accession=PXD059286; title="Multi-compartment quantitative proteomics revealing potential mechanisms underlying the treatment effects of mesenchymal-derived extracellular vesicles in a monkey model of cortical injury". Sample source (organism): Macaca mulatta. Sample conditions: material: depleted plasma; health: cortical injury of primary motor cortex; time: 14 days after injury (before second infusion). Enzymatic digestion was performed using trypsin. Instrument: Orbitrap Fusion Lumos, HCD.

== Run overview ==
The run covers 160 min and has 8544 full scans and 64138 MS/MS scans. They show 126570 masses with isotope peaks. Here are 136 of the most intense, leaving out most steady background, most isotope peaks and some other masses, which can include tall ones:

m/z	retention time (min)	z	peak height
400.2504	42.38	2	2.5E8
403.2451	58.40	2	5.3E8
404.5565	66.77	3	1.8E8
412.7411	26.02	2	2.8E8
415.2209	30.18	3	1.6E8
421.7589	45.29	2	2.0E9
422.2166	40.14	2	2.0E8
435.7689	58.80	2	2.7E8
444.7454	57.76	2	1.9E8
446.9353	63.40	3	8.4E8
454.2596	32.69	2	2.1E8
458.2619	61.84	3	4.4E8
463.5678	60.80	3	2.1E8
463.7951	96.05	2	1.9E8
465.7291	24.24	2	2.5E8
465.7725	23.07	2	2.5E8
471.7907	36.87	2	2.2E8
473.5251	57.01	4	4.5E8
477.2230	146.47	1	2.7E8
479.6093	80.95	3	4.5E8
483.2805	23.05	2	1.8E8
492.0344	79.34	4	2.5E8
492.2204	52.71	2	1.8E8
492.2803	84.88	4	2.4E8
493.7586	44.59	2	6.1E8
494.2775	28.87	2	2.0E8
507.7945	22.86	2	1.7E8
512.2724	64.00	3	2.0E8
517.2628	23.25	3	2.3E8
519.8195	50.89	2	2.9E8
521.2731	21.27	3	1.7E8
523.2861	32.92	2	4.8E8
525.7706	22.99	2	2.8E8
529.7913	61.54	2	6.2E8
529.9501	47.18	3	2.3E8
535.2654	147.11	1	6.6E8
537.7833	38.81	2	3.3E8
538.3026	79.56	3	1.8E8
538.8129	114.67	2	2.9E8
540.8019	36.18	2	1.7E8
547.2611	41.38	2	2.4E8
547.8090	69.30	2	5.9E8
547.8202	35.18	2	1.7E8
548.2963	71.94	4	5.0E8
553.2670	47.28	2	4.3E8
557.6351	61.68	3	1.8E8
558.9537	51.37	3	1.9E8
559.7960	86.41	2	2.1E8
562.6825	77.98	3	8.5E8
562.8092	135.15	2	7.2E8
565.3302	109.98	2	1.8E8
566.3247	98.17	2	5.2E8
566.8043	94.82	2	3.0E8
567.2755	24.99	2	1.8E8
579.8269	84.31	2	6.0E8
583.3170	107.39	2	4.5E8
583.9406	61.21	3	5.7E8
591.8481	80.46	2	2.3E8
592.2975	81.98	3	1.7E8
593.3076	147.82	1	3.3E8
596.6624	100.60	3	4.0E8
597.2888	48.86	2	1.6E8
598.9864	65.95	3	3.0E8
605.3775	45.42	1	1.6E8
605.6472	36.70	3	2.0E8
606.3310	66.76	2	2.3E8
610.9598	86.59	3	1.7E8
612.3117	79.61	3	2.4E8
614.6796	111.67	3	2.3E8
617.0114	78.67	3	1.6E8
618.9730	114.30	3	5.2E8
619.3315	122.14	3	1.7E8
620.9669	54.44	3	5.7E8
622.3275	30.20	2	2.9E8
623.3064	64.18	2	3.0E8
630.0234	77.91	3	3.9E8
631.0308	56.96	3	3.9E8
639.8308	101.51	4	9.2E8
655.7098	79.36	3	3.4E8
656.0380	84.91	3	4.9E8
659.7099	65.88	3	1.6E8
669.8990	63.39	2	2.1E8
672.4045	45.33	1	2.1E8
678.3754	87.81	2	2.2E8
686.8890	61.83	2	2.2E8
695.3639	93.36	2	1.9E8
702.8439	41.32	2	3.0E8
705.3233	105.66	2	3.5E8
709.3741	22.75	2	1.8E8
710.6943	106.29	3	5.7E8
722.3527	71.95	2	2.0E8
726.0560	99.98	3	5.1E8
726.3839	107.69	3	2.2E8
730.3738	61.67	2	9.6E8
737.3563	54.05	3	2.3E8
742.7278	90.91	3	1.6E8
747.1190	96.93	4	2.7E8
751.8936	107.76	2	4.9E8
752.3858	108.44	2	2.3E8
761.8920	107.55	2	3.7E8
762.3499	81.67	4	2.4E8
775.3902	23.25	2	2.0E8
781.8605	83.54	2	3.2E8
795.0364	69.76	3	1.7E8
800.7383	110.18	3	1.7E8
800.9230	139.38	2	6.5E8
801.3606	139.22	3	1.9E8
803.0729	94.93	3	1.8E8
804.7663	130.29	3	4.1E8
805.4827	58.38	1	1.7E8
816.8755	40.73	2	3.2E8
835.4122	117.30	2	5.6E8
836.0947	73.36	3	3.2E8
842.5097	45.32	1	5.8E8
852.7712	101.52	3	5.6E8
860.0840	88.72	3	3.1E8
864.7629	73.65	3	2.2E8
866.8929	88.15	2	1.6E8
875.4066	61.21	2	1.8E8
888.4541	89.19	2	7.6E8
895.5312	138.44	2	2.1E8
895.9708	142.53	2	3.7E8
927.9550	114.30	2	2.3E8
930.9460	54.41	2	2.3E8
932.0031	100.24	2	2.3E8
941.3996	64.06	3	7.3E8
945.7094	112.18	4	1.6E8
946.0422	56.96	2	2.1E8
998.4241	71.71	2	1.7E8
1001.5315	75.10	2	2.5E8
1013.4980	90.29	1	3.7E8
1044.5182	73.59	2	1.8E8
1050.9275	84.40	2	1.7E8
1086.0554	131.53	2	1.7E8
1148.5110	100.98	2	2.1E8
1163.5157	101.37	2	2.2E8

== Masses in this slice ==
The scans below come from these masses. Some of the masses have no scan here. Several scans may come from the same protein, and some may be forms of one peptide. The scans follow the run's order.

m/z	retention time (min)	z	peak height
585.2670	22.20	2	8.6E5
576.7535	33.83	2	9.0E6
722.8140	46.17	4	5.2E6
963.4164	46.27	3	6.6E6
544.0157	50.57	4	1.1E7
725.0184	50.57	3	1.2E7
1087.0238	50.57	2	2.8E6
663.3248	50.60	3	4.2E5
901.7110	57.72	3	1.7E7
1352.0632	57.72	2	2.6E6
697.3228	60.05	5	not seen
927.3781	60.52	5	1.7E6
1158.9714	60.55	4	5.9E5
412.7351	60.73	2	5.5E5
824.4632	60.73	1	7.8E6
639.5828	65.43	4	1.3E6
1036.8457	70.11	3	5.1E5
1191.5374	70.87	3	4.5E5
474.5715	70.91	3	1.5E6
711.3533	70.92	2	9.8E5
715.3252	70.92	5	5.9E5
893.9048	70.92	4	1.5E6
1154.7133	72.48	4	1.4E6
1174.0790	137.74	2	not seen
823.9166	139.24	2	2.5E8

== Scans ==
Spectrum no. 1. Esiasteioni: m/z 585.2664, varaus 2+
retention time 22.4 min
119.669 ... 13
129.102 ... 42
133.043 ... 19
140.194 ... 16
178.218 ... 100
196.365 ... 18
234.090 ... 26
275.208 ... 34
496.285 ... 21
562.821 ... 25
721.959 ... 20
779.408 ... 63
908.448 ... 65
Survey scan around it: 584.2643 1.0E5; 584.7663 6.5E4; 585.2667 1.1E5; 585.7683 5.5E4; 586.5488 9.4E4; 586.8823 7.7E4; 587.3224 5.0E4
Sequences that fit:
1. C(cam)TEGFNADKK	very likely, 90%
Labelled peaks: [(129.102, "y1-H2O"), (133.043, "a1"), (234.090, "a2"), (275.208, "y2"), (779.408, "y7"), (908.448, "y8")]

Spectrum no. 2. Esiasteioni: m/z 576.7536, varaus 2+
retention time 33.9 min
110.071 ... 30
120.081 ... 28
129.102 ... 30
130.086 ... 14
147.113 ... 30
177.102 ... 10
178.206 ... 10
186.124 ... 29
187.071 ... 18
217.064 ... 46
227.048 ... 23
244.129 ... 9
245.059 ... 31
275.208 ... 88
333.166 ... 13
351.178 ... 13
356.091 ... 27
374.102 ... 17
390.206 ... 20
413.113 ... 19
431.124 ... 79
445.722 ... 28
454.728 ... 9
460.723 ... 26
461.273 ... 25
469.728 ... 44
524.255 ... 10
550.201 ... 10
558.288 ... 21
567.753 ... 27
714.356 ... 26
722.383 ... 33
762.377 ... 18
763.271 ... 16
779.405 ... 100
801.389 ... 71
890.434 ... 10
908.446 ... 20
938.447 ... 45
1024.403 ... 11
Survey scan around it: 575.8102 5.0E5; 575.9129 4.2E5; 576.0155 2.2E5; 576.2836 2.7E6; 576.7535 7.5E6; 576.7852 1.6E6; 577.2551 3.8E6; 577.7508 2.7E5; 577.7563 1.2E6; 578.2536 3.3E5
Against scan 1, the neutral mass is about 17.03 Da lighter. Recurring here: that scan's y2, y7 and y8.
Sequences that fit:
1. C(pyrocam)TEGFNADKK	likely, 75%
2. something else	long shot, 25%
Labelled peaks: [(120.081, "imm F"), (129.102, "y1-H2O"), (130.086, "y1-NH3"), (147.113, "y1"), (187.071, "internal-EG"), (217.064, "a2"), (227.048, "b2-H2O"), (244.129, "internal-DK"), (245.059, "b2"), (275.208, "y2"), (356.091, "b3-H2O"), (374.102, "b3"), (390.206, "y7(2+)"), (413.113, "b4-H2O"), (431.124, "b4"), (445.722, "y8-H2O(2+)"), (454.728, "y8(2+)"), (461.273, "y4"), (558.288, "y5-NH3"), (567.753, "precursor-H2O(2+)"), (722.383, "y6"), (762.377, "y7-NH3"), (763.271, "b7"), (779.405, "y7"), (890.434, "y8-H2O"), (908.446, "y8")]

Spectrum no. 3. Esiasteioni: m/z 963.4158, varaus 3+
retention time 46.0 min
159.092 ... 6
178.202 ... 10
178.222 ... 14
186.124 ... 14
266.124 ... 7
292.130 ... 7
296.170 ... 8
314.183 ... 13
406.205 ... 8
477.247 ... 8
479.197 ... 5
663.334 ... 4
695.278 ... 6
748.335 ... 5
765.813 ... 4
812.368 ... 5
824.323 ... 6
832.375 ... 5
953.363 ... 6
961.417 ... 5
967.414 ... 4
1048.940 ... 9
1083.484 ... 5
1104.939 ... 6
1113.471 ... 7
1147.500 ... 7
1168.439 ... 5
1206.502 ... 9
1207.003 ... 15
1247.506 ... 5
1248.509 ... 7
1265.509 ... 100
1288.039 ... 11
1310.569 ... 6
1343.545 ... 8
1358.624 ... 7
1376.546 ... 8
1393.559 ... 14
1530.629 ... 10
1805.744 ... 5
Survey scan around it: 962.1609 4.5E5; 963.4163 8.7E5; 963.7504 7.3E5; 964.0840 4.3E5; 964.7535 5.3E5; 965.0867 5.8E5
Sequences that fit:
1. GKQYWEYQFQHQPSQEEC(cam)EGSSR	near certain, 99%
Labelled peaks: [(159.092, "imm W"), (186.124, "b2"), (266.124, "internal-QH"), (292.130, "internal-QY"), (296.170, "b3-H2O"), (314.183, "b3"), (406.205, "y4"), (477.247, "b4"), (663.334, "b5"), (695.278, "y6"), (748.335, "b11(2+)"), (765.813, "y13(2+)"), (812.368, "b12(2+)"), (824.323, "y7"), (953.363, "y8"), (967.414, "y16(2+)"), (1048.940, "y17(2+)"), (1083.484, "b8"), (1104.939, "y18-NH3(2+)"), (1113.471, "y18(2+)"), (1168.439, "y10"), (1206.502, "y19(2+)"), (1207.003, "y19(2+) M+1"), (1247.506, "y11-H2O"), (1248.509, "y11-H2O M+1"), (1265.509, "y11"), (1288.039, "y20(2+)"), (1343.545, "y21-NH3(2+)"), (1358.624, "b10"), (1376.546, "y12-NH3"), (1393.559, "y12"), (1530.629, "y13"), (1805.744, "y15")]

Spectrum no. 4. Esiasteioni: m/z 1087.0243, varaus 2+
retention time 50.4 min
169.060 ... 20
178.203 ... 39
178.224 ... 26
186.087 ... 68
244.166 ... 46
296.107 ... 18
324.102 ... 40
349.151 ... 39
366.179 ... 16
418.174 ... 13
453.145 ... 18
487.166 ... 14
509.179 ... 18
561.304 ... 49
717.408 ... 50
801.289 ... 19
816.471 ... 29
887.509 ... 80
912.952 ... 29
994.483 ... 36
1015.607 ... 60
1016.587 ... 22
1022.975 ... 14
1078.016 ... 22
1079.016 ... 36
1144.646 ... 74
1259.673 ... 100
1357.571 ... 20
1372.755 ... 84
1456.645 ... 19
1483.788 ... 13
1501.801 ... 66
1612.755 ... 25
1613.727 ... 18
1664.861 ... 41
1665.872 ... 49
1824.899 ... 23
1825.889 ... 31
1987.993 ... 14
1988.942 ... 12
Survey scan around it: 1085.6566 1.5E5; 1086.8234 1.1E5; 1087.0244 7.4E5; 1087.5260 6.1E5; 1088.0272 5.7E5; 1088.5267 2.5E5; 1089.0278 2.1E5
Sequences that fit:
1. GQYC(cam)YELDEKAVRPGYPK	near certain, 99%
Labelled peaks: [(169.060, "b2-NH3"), (186.087, "b2"), (244.166, "y2"), (296.107, "internal-YC(cam)-CO"), (324.102, "internal-YC(cam)"), (349.151, "b3"), (453.145, "internal-C(cam)YE"), (487.166, "internal-YC(cam)Y"), (509.179, "b4"), (561.304, "y5"), (717.408, "y6"), (801.289, "b6"), (816.471, "y7"), (887.509, "y8"), (912.952, "y15(2+)"), (994.483, "y16(2+)"), (1015.607, "y9"), (1078.016, "precursor-H2O(2+)"), (1144.646, "y10"), (1259.673, "y11"), (1357.571, "b11"), (1372.755, "y12"), (1456.645, "b12"), (1483.788, "y13-H2O"), (1501.801, "y13"), (1612.755, "b13"), (1664.861, "y14"), (1665.872, "y14 M+1"), (1824.899, "y15"), (1825.889, "y15 M+1")]

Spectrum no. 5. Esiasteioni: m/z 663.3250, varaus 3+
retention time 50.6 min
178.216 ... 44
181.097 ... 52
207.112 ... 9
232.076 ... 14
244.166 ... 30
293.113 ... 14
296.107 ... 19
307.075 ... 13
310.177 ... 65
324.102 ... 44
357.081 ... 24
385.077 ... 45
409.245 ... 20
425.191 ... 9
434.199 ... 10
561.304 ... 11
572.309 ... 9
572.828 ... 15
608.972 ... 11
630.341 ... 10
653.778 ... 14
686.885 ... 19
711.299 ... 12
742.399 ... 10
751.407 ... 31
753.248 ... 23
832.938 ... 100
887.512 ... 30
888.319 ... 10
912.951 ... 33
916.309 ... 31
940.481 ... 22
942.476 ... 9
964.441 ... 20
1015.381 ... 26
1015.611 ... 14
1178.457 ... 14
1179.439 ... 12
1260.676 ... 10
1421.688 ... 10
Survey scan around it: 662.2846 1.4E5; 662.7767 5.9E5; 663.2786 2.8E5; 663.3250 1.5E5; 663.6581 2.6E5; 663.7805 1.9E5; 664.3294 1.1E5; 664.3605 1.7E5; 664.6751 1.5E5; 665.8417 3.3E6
Against scan 4, the neutral mass is about 185.08 Da lighter. The two peak together, so the shorter may have broken off the longer in the ion source. Shared peaks include that scan's y2, y5, y8, y9 and y15(2+). Moved by the same mass: that scan's b4 to 324.102 (b2 here).
Sequences that fit:
1. YC(cam)YELDEKAVRPGYPK	near certain, 99%
Labelled peaks: [(244.166, "y2"), (293.113, "internal-YE"), (296.107, "a2"), (324.102, "b2"), (561.304, "y5"), (572.828, "y10(2+)"), (608.972, "y15(3+)"), (630.341, "y11(2+)"), (686.885, "y12(2+)"), (742.399, "y13-H2O(2+)"), (751.407, "y13(2+)"), (832.938, "y14(2+)"), (887.512, "y8"), (912.951, "y15(2+)"), (1015.611, "y9")]

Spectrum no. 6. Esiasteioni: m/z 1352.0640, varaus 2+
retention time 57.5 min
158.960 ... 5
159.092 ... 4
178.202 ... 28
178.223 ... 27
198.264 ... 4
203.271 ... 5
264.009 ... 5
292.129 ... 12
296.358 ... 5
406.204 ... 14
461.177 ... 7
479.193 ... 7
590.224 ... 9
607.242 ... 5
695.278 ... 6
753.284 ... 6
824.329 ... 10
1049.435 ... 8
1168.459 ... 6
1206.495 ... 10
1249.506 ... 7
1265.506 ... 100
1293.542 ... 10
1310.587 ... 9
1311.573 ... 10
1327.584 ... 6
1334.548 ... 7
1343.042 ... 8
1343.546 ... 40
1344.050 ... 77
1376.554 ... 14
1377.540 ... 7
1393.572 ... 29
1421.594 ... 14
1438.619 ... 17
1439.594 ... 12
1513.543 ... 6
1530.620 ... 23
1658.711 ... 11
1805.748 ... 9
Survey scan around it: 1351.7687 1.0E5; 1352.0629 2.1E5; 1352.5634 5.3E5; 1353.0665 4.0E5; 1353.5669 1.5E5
Against scan 3, the neutral mass is about 185.11 Da lighter. The peaks in common include that scan's y6, y7, y10, y11, y12, y13, y15 and y19(2+). Moved by the same mass: scan 3's b4 to 292.129 (b2 here).
Sequences that fit:
1. QYWEYQFQHQPSQEEC(cam)EGSSR	near certain, 99%
Labelled peaks: [(159.092, "imm W"), (292.129, "b2"), (406.204, "y4"), (461.177, "b3-NH3"), (479.193, "internal-YWE"), (590.224, "b4-NH3"), (607.242, "b4"), (695.278, "y6"), (753.284, "b5-NH3"), (824.329, "y7"), (1168.459, "y10"), (1206.495, "y19(2+)"), (1265.506, "y11"), (1293.542, "b9-NH3"), (1343.042, "precursor-H2O(2+)"), (1343.546, "precursor-NH3(2+)"), (1344.050, "precursor-NH3(2+) M+1"), (1376.554, "y12-NH3"), (1393.572, "y12"), (1421.594, "b10-NH3"), (1438.619, "b10"), (1530.620, "y13"), (1805.748, "y15")]

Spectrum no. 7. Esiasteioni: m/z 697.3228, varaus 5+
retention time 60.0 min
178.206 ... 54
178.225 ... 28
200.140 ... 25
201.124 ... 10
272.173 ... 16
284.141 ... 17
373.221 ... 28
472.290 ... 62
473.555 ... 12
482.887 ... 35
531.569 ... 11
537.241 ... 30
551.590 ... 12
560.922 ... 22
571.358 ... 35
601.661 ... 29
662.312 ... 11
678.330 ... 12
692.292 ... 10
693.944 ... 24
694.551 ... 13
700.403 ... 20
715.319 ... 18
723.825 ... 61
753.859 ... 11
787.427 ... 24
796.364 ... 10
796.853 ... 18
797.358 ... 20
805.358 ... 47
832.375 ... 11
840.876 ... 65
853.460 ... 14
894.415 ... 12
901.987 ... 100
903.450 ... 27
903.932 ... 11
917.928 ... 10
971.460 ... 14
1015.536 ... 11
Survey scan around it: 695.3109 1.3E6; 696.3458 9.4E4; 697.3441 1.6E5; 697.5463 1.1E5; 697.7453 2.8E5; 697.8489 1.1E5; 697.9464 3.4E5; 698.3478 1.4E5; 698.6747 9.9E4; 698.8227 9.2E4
Sequences that fit: not identified

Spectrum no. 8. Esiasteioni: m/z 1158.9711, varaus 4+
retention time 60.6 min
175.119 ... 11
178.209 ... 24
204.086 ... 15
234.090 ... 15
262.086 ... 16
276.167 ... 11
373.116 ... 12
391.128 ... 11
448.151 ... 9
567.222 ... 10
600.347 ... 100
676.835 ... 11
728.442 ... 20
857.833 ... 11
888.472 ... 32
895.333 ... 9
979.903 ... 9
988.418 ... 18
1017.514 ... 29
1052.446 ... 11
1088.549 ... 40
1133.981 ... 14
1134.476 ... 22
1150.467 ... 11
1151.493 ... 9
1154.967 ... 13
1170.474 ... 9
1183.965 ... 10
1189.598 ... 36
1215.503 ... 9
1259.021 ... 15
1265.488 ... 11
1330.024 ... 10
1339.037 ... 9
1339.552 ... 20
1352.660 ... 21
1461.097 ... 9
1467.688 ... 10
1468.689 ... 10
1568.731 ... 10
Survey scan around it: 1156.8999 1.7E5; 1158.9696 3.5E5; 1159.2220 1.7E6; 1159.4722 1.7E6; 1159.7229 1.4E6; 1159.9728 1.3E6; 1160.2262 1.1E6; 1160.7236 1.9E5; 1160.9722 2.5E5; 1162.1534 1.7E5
Sequences that fit:
1. C(cam)TEGFNADKKC(cam)QC(cam)DELC(cam)SYYQSC(cam)C(cam)TDYTAEC(cam)KPQVTR	near certain, 99%
Labelled peaks: [(175.119, "y1"), (234.090, "a2"), (262.086, "b2"), (276.167, "y2"), (373.116, "b3-H2O"), (391.128, "b3"), (448.151, "b4"), (600.347, "y5"), (676.835, "y11(2+)"), (728.442, "y6"), (857.833, "b14(2+)"), (888.472, "y7"), (895.333, "b8"), (979.903, "y16-NH3(2+)"), (988.418, "y16(2+)"), (1017.514, "y8"), (1052.446, "y17(2+)"), (1088.549, "y9"), (1133.981, "y18(2+)"), (1134.476, "b10-NH3"), (1183.965, "b19(2+)"), (1189.598, "y10"), (1215.503, "y19(2+)"), (1259.021, "y20(2+)"), (1265.488, "b20(2+)"), (1330.024, "y21-H2O(2+)"), (1339.037, "y21(2+)"), (1352.660, "y11"), (1467.688, "y12"), (1468.689, "y12 M+1"), (1568.731, "y13")]

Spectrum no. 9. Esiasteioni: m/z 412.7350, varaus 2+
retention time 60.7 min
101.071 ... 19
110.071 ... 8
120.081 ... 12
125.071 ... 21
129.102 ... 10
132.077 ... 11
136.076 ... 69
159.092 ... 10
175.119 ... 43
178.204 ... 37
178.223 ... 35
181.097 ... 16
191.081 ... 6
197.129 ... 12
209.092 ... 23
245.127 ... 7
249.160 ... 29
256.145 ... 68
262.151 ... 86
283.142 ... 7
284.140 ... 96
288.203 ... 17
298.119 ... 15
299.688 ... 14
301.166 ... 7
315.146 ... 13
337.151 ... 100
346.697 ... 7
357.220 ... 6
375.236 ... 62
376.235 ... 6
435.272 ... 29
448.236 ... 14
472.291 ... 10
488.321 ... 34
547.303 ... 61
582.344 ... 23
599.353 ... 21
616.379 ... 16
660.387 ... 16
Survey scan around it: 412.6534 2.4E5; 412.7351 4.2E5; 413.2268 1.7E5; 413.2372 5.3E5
Sequences that fit:
1. (pyro)-QPQLISR	near certain, 99%
Labelled peaks: [(101.071, "imm Q"), (175.119, "y1"), (181.097, "a2"), (191.081, "b2-H2O"), (209.092, "b2"), (245.127, "y2-NH3"), (262.151, "y2"), (299.688, "y5-H2O(2+)"), (337.151, "b3"), (357.220, "y6(2+)"), (375.236, "y3"), (488.321, "y4"), (599.353, "y5-NH3"), (616.379, "y5")]

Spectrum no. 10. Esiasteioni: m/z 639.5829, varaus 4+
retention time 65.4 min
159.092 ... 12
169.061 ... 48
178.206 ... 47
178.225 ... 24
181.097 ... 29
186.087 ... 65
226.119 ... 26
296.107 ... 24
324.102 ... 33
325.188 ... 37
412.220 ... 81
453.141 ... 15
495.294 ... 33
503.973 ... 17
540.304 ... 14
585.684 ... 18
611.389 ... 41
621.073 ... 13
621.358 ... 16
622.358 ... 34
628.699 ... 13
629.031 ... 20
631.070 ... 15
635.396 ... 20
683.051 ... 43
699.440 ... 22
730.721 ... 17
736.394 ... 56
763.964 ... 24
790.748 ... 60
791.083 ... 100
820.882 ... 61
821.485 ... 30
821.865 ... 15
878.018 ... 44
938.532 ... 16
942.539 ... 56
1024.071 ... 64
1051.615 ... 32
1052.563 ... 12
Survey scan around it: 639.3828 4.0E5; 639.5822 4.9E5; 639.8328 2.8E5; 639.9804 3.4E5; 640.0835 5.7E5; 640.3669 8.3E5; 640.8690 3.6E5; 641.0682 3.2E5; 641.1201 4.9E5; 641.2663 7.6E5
Sequences that fit:
1. GQYC(cam)YELDEKAVRPGYPKLIR	very likely, 90%
Labelled peaks: [(169.061, "b2-NH3"), (186.087, "b2"), (296.107, "internal-YC(cam)-CO"), (324.102, "internal-YC(cam)"), (453.141, "internal-C(cam)YE"), (585.684, "y15(3+)"), (628.699, "y16(3+)"), (629.031, "y16(3+) M+1"), (635.396, "y11(2+)"), (683.051, "y17(3+)"), (699.440, "y12(2+)"), (736.394, "y18(3+)"), (763.964, "y13(2+)"), (790.748, "y19(3+)"), (791.083, "y19(3+) M+1"), (821.485, "y14(2+)"), (878.018, "y15(2+)"), (942.539, "y16(2+)"), (1024.071, "y17(2+)")]

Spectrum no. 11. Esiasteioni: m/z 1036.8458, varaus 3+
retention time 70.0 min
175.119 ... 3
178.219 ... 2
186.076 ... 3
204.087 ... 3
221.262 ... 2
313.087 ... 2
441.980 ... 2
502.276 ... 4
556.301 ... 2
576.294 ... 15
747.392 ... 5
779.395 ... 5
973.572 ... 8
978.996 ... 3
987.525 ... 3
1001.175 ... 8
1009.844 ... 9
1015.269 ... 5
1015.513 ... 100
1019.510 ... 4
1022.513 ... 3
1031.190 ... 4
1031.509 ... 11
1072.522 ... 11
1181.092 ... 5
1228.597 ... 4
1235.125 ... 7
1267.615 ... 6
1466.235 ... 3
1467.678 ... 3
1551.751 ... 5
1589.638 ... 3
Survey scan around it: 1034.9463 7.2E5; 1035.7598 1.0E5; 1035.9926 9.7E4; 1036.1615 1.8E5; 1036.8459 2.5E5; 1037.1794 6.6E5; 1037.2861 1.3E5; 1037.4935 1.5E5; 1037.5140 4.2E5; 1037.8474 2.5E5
Sequences that fit:
1. TSAGM(ox)RQPQLISRDWHGVPGQVDAAMAGR	toss-up, 60%
2. something else	toss-up, 40%
Labelled peaks: [(175.119, "y1"), (576.294, "y6"), (779.395, "b14(2+)"), (1015.513, "precursor-CH4SO(3+)"), (1072.522, "y11"), (1181.092, "y22(2+)"), (1228.597, "y13"), (1551.751, "y15")]

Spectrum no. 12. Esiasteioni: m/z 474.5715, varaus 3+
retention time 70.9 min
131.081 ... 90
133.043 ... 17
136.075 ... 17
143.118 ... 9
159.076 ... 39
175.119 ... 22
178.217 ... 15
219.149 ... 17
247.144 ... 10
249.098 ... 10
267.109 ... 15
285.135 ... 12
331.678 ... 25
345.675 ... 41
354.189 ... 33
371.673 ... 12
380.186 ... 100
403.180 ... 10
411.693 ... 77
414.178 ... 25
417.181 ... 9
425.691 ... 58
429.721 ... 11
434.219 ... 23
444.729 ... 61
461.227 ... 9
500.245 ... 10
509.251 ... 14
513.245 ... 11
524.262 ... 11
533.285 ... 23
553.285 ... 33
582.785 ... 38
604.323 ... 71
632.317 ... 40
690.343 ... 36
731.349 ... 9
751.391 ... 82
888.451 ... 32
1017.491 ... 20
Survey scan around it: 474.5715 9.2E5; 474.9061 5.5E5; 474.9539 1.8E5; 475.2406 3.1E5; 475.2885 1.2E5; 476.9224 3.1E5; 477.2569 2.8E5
Sequences that fit:
1. SAVFEHFAVMQR	near certain, 99%
Labelled peaks: [(131.081, "a2"), (159.076, "b2"), (175.119, "y1"), (219.149, "internal-VF-CO"), (247.144, "internal-VF"), (249.098, "internal-EH-H2O"), (267.109, "internal-EH"), (285.135, "internal-HF"), (414.178, "internal-FEH"), (434.219, "y3"), (444.729, "y7(2+)"), (500.245, "y8-H2O(2+)"), (509.251, "y8(2+)"), (513.245, "internal-VFEH"), (533.285, "y4"), (582.785, "y9(2+)"), (604.323, "y5"), (632.317, "y10(2+)"), (751.391, "y6"), (888.451, "y7"), (1017.491, "y8")]

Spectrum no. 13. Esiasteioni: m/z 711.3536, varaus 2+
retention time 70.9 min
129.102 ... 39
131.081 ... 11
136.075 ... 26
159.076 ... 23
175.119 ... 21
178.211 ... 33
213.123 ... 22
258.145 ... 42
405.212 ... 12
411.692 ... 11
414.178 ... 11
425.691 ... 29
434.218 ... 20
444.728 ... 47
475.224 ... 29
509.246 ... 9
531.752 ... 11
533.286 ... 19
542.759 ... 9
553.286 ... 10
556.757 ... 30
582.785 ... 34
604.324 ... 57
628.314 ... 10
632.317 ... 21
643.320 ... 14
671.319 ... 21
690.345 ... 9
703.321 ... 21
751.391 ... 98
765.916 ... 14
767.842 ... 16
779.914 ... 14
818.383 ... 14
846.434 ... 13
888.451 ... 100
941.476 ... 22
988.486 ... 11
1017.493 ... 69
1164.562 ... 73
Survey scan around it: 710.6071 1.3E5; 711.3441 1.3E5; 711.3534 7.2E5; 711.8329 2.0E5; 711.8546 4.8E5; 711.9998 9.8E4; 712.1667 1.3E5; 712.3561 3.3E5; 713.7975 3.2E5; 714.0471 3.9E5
Same neutral mass as scan 12, at another charge and at about the same time. The peaks in common include that scan's y5, y6, y7, y7(2+), y8, y8(2+), y9(2+) and y10(2+).
Sequences that fit:
1. SAVFEHFAVMQR	near certain, 99%
Labelled peaks: [(131.081, "a2"), (159.076, "b2"), (175.119, "y1"), (258.145, "b3"), (405.212, "b4"), (414.178, "internal-FEH"), (434.218, "y3"), (444.728, "y7(2+)"), (509.246, "y8(2+)"), (533.286, "y4"), (582.785, "y9(2+)"), (604.324, "y5"), (632.317, "y10(2+)"), (643.320, "a6"), (671.319, "b6"), (751.391, "y6"), (818.383, "b7"), (888.451, "y7"), (988.486, "b9"), (1017.493, "y8"), (1164.562, "y9")]

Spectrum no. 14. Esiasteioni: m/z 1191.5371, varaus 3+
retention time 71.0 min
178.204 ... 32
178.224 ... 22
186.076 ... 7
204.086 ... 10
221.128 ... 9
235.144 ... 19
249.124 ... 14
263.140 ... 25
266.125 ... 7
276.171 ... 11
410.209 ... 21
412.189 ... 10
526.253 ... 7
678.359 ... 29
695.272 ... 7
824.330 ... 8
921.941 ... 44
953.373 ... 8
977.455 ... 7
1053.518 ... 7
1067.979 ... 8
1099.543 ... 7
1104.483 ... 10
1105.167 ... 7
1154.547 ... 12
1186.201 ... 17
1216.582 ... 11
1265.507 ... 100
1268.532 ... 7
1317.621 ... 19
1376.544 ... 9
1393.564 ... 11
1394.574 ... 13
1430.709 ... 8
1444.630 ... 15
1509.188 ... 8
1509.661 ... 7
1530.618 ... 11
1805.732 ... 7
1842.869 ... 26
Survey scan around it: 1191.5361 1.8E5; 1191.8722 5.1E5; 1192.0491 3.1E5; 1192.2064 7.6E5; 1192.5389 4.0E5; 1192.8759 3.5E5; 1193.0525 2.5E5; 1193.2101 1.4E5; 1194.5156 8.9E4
Against scan 3, the neutral mass is about 684.36 Da heavier. Recurring here: that scan's y6, y7, y8, y11, y12, y13 and y15. Moved by the same mass, divided by the ion's charge: scan 3's b12(2+) to 1154.547 (b17(2+) here).
Sequences that fit:
1. VYFFKGKQYWEYQFQHQPSQEEC(cam)EGSSR	very likely, 90%
Labelled peaks: [(235.144, "a2"), (263.140, "b2"), (266.125, "internal-QH"), (276.171, "internal-FK"), (410.209, "b3"), (695.272, "y6"), (824.330, "y7"), (953.373, "y8"), (1154.547, "b17(2+)"), (1265.507, "y11"), (1376.544, "y12-NH3"), (1393.564, "y12"), (1394.574, "y12 M+1"), (1444.630, "y23(2+)"), (1530.618, "y13"), (1805.732, "y15")]
Probably co-isolated: TFYEPGEEITYSC(cam)KPGYVSR (2+), giving b2 249.124, b3 412.189, y6 678.359, y9 1053.518, y10 1216.582, y11 1317.621, y12 1430.709, y16 1842.869

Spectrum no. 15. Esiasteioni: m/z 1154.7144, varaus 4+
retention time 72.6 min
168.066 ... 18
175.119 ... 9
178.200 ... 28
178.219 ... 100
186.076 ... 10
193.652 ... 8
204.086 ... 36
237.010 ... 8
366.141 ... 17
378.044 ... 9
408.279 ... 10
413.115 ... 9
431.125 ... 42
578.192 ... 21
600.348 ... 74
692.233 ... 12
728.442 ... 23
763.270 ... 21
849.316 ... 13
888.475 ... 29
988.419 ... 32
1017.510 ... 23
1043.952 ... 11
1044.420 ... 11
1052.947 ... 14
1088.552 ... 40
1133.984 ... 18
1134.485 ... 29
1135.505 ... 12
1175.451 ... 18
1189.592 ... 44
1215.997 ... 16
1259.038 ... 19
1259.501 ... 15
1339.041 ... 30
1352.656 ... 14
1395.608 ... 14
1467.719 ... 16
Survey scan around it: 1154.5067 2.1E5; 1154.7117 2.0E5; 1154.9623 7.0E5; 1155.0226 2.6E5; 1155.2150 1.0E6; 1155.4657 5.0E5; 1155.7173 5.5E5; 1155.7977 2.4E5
Compared with scan 8, the neutral mass is about 17.03 Da lighter. Shared peaks include that scan's y8, y9, y10, y11, y16(2+), y18(2+), y20(2+) and y21(2+). Shifted by that mass, divided by the ion's charge: scan 8's b4 to 431.125, b14(2+) to 849.316, b19(2+) to 1175.451.
Sequences that fit:
1. C(pyrocam)TEGFNADKKC(cam)QC(cam)DELC(cam)SYYQSC(cam)C(cam)TDYTAEC(cam)KPQVTR	likely, 70%
2. something else	long shot, 30%
Labelled peaks: [(175.119, "y1"), (413.115, "b4-H2O"), (431.125, "b4"), (578.192, "b5"), (600.348, "y5"), (692.233, "b6"), (728.442, "y6"), (763.270, "b7"), (849.316, "b14(2+)"), (888.475, "y7"), (988.419, "y16(2+)"), (1017.510, "y8"), (1043.952, "y17-NH3(2+)"), (1088.552, "y9"), (1133.984, "y18(2+)"), (1134.485, "b10"), (1175.451, "b19(2+)"), (1189.592, "y10"), (1259.038, "y20(2+)"), (1339.041, "y21(2+)"), (1352.656, "y11"), (1395.608, "y22(2+)")]

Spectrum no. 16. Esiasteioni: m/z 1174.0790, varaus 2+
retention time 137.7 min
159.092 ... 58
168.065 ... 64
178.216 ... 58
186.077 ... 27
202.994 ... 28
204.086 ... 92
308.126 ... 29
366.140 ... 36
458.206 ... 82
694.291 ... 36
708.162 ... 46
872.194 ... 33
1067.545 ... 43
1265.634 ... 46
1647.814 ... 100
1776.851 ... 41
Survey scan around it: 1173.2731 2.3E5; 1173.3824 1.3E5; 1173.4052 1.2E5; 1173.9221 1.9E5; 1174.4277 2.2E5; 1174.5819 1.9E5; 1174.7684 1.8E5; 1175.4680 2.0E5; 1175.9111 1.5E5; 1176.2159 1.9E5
Sequences that fit:
1. DVWGIEGPIDAAFTRINC(cam)QGK	toss-up, 60%
2. something else	toss-up, 40%
Labelled peaks: [(159.092, "imm W"), (458.206, "b4"), (1265.634, "y11"), (1647.814, "y15"), (1776.851, "y16")]

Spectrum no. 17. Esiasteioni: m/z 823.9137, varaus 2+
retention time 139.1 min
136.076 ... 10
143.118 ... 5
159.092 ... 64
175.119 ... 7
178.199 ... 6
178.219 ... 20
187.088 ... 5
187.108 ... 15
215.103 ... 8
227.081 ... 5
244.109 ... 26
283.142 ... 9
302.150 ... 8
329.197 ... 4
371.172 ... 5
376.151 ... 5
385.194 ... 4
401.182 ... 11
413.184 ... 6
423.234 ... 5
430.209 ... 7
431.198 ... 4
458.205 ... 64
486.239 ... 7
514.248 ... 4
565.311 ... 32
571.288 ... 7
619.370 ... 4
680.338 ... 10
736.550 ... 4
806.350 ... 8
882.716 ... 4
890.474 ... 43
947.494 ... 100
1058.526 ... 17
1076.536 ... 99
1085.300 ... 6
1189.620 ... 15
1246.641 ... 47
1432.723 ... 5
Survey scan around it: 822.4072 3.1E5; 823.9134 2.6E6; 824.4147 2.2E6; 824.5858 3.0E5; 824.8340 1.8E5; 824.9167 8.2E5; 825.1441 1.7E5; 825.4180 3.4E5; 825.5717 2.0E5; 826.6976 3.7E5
Sequences that fit:
1. DVWGIEGPIDAAFTR	near certain, 99%
Labelled peaks: [(159.092, "imm W"), (175.119, "y1"), (187.108, "a2"), (215.103, "b2"), (244.109, "internal-WG"), (401.182, "b3"), (423.234, "y3"), (430.209, "a4"), (458.205, "b4"), (565.311, "y5"), (571.288, "b5"), (680.338, "y6"), (890.474, "y8"), (947.494, "y9"), (1058.526, "y10-H2O"), (1076.536, "y10"), (1189.620, "y11"), (1246.641, "y12"), (1432.723, "y13")]

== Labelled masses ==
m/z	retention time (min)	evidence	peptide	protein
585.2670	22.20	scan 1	C(cam)TEGFNADKK	Vitronectin (G7NGJ1)
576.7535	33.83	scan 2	C(pyrocam)TEGFNADKK (uncertain)	Vitronectin (G7NGJ1), if the peptide is right
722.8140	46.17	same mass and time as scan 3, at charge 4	GKQYWEYQFQHQPSQEEC(cam)EGSSR	Vitronectin (G7NGJ1)
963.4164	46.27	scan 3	GKQYWEYQFQHQPSQEEC(cam)EGSSR	Vitronectin (G7NGJ1)
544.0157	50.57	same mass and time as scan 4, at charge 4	GQYC(cam)YELDEKAVRPGYPK	Vitronectin (G7NGJ1)
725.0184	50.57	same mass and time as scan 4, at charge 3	GQYC(cam)YELDEKAVRPGYPK	Vitronectin (G7NGJ1)
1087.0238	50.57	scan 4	GQYC(cam)YELDEKAVRPGYPK	Vitronectin (G7NGJ1)
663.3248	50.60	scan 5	YC(cam)YELDEKAVRPGYPK	Vitronectin (G7NGJ1)
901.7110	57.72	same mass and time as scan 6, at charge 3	QYWEYQFQHQPSQEEC(cam)EGSSR	Vitronectin (G7NGJ1)
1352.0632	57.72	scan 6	QYWEYQFQHQPSQEEC(cam)EGSSR	Vitronectin (G7NGJ1)
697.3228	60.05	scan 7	unlabelled	-
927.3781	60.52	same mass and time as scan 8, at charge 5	C(cam)TEGFNADKKC(cam)QC(cam)DELC(cam)SYYQSC(cam)C(cam)TDYTAEC(cam)KPQVTR	Vitronectin (G7NGJ1)
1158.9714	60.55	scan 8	C(cam)TEGFNADKKC(cam)QC(cam)DELC(cam)SYYQSC(cam)C(cam)TDYTAEC(cam)KPQVTR	Vitronectin (G7NGJ1)
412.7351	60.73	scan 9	(pyro)-QPQLISR	Vitronectin (G7NGJ1)
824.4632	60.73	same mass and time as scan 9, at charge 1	(pyro)-QPQLISR	Vitronectin (G7NGJ1)
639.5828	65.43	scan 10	GQYC(cam)YELDEKAVRPGYPKLIR	Vitronectin (G7NGJ1)
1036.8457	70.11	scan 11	TSAGM(ox)RQPQLISRDWHGVPGQVDAAMAGR (uncertain)	Vitronectin (G7NGJ1), if the peptide is right
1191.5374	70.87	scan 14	VYFFKGKQYWEYQFQHQPSQEEC(cam)EGSSR	a variant or close relative of Vitronectin (G7NGJ1)
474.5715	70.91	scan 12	SAVFEHFAVMQR	Vitronectin (G7NGJ1)
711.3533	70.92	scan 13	SAVFEHFAVMQR	Vitronectin (G7NGJ1)
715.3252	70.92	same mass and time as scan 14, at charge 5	VYFFKGKQYWEYQFQHQPSQEEC(cam)EGSSR	a variant or close relative of Vitronectin (G7NGJ1)
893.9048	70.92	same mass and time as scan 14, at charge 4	VYFFKGKQYWEYQFQHQPSQEEC(cam)EGSSR	a variant or close relative of Vitronectin (G7NGJ1)
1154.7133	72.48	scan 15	C(pyrocam)TEGFNADKKC(cam)QC(cam)DELC(cam)SYYQSC(cam)C(cam)TDYTAEC(cam)KPQVTR (uncertain)	Vitronectin (G7NGJ1), if the peptide is right
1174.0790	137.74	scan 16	DVWGIEGPIDAAFTRINC(cam)QGK (uncertain)	Vitronectin (G7NGJ1), if the peptide is right
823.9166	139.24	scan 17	DVWGIEGPIDAAFTR	Vitronectin (G7NGJ1)

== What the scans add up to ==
- Scans 1, 3, 4, 5, 6, 8, 9, 10, 12, 13, 14 and 17: 11 peptides of Vitronectin (EGK_08321, G7NGJ1) or of its close relatives. Scans 2, 11, 15 and 16 may belong here too.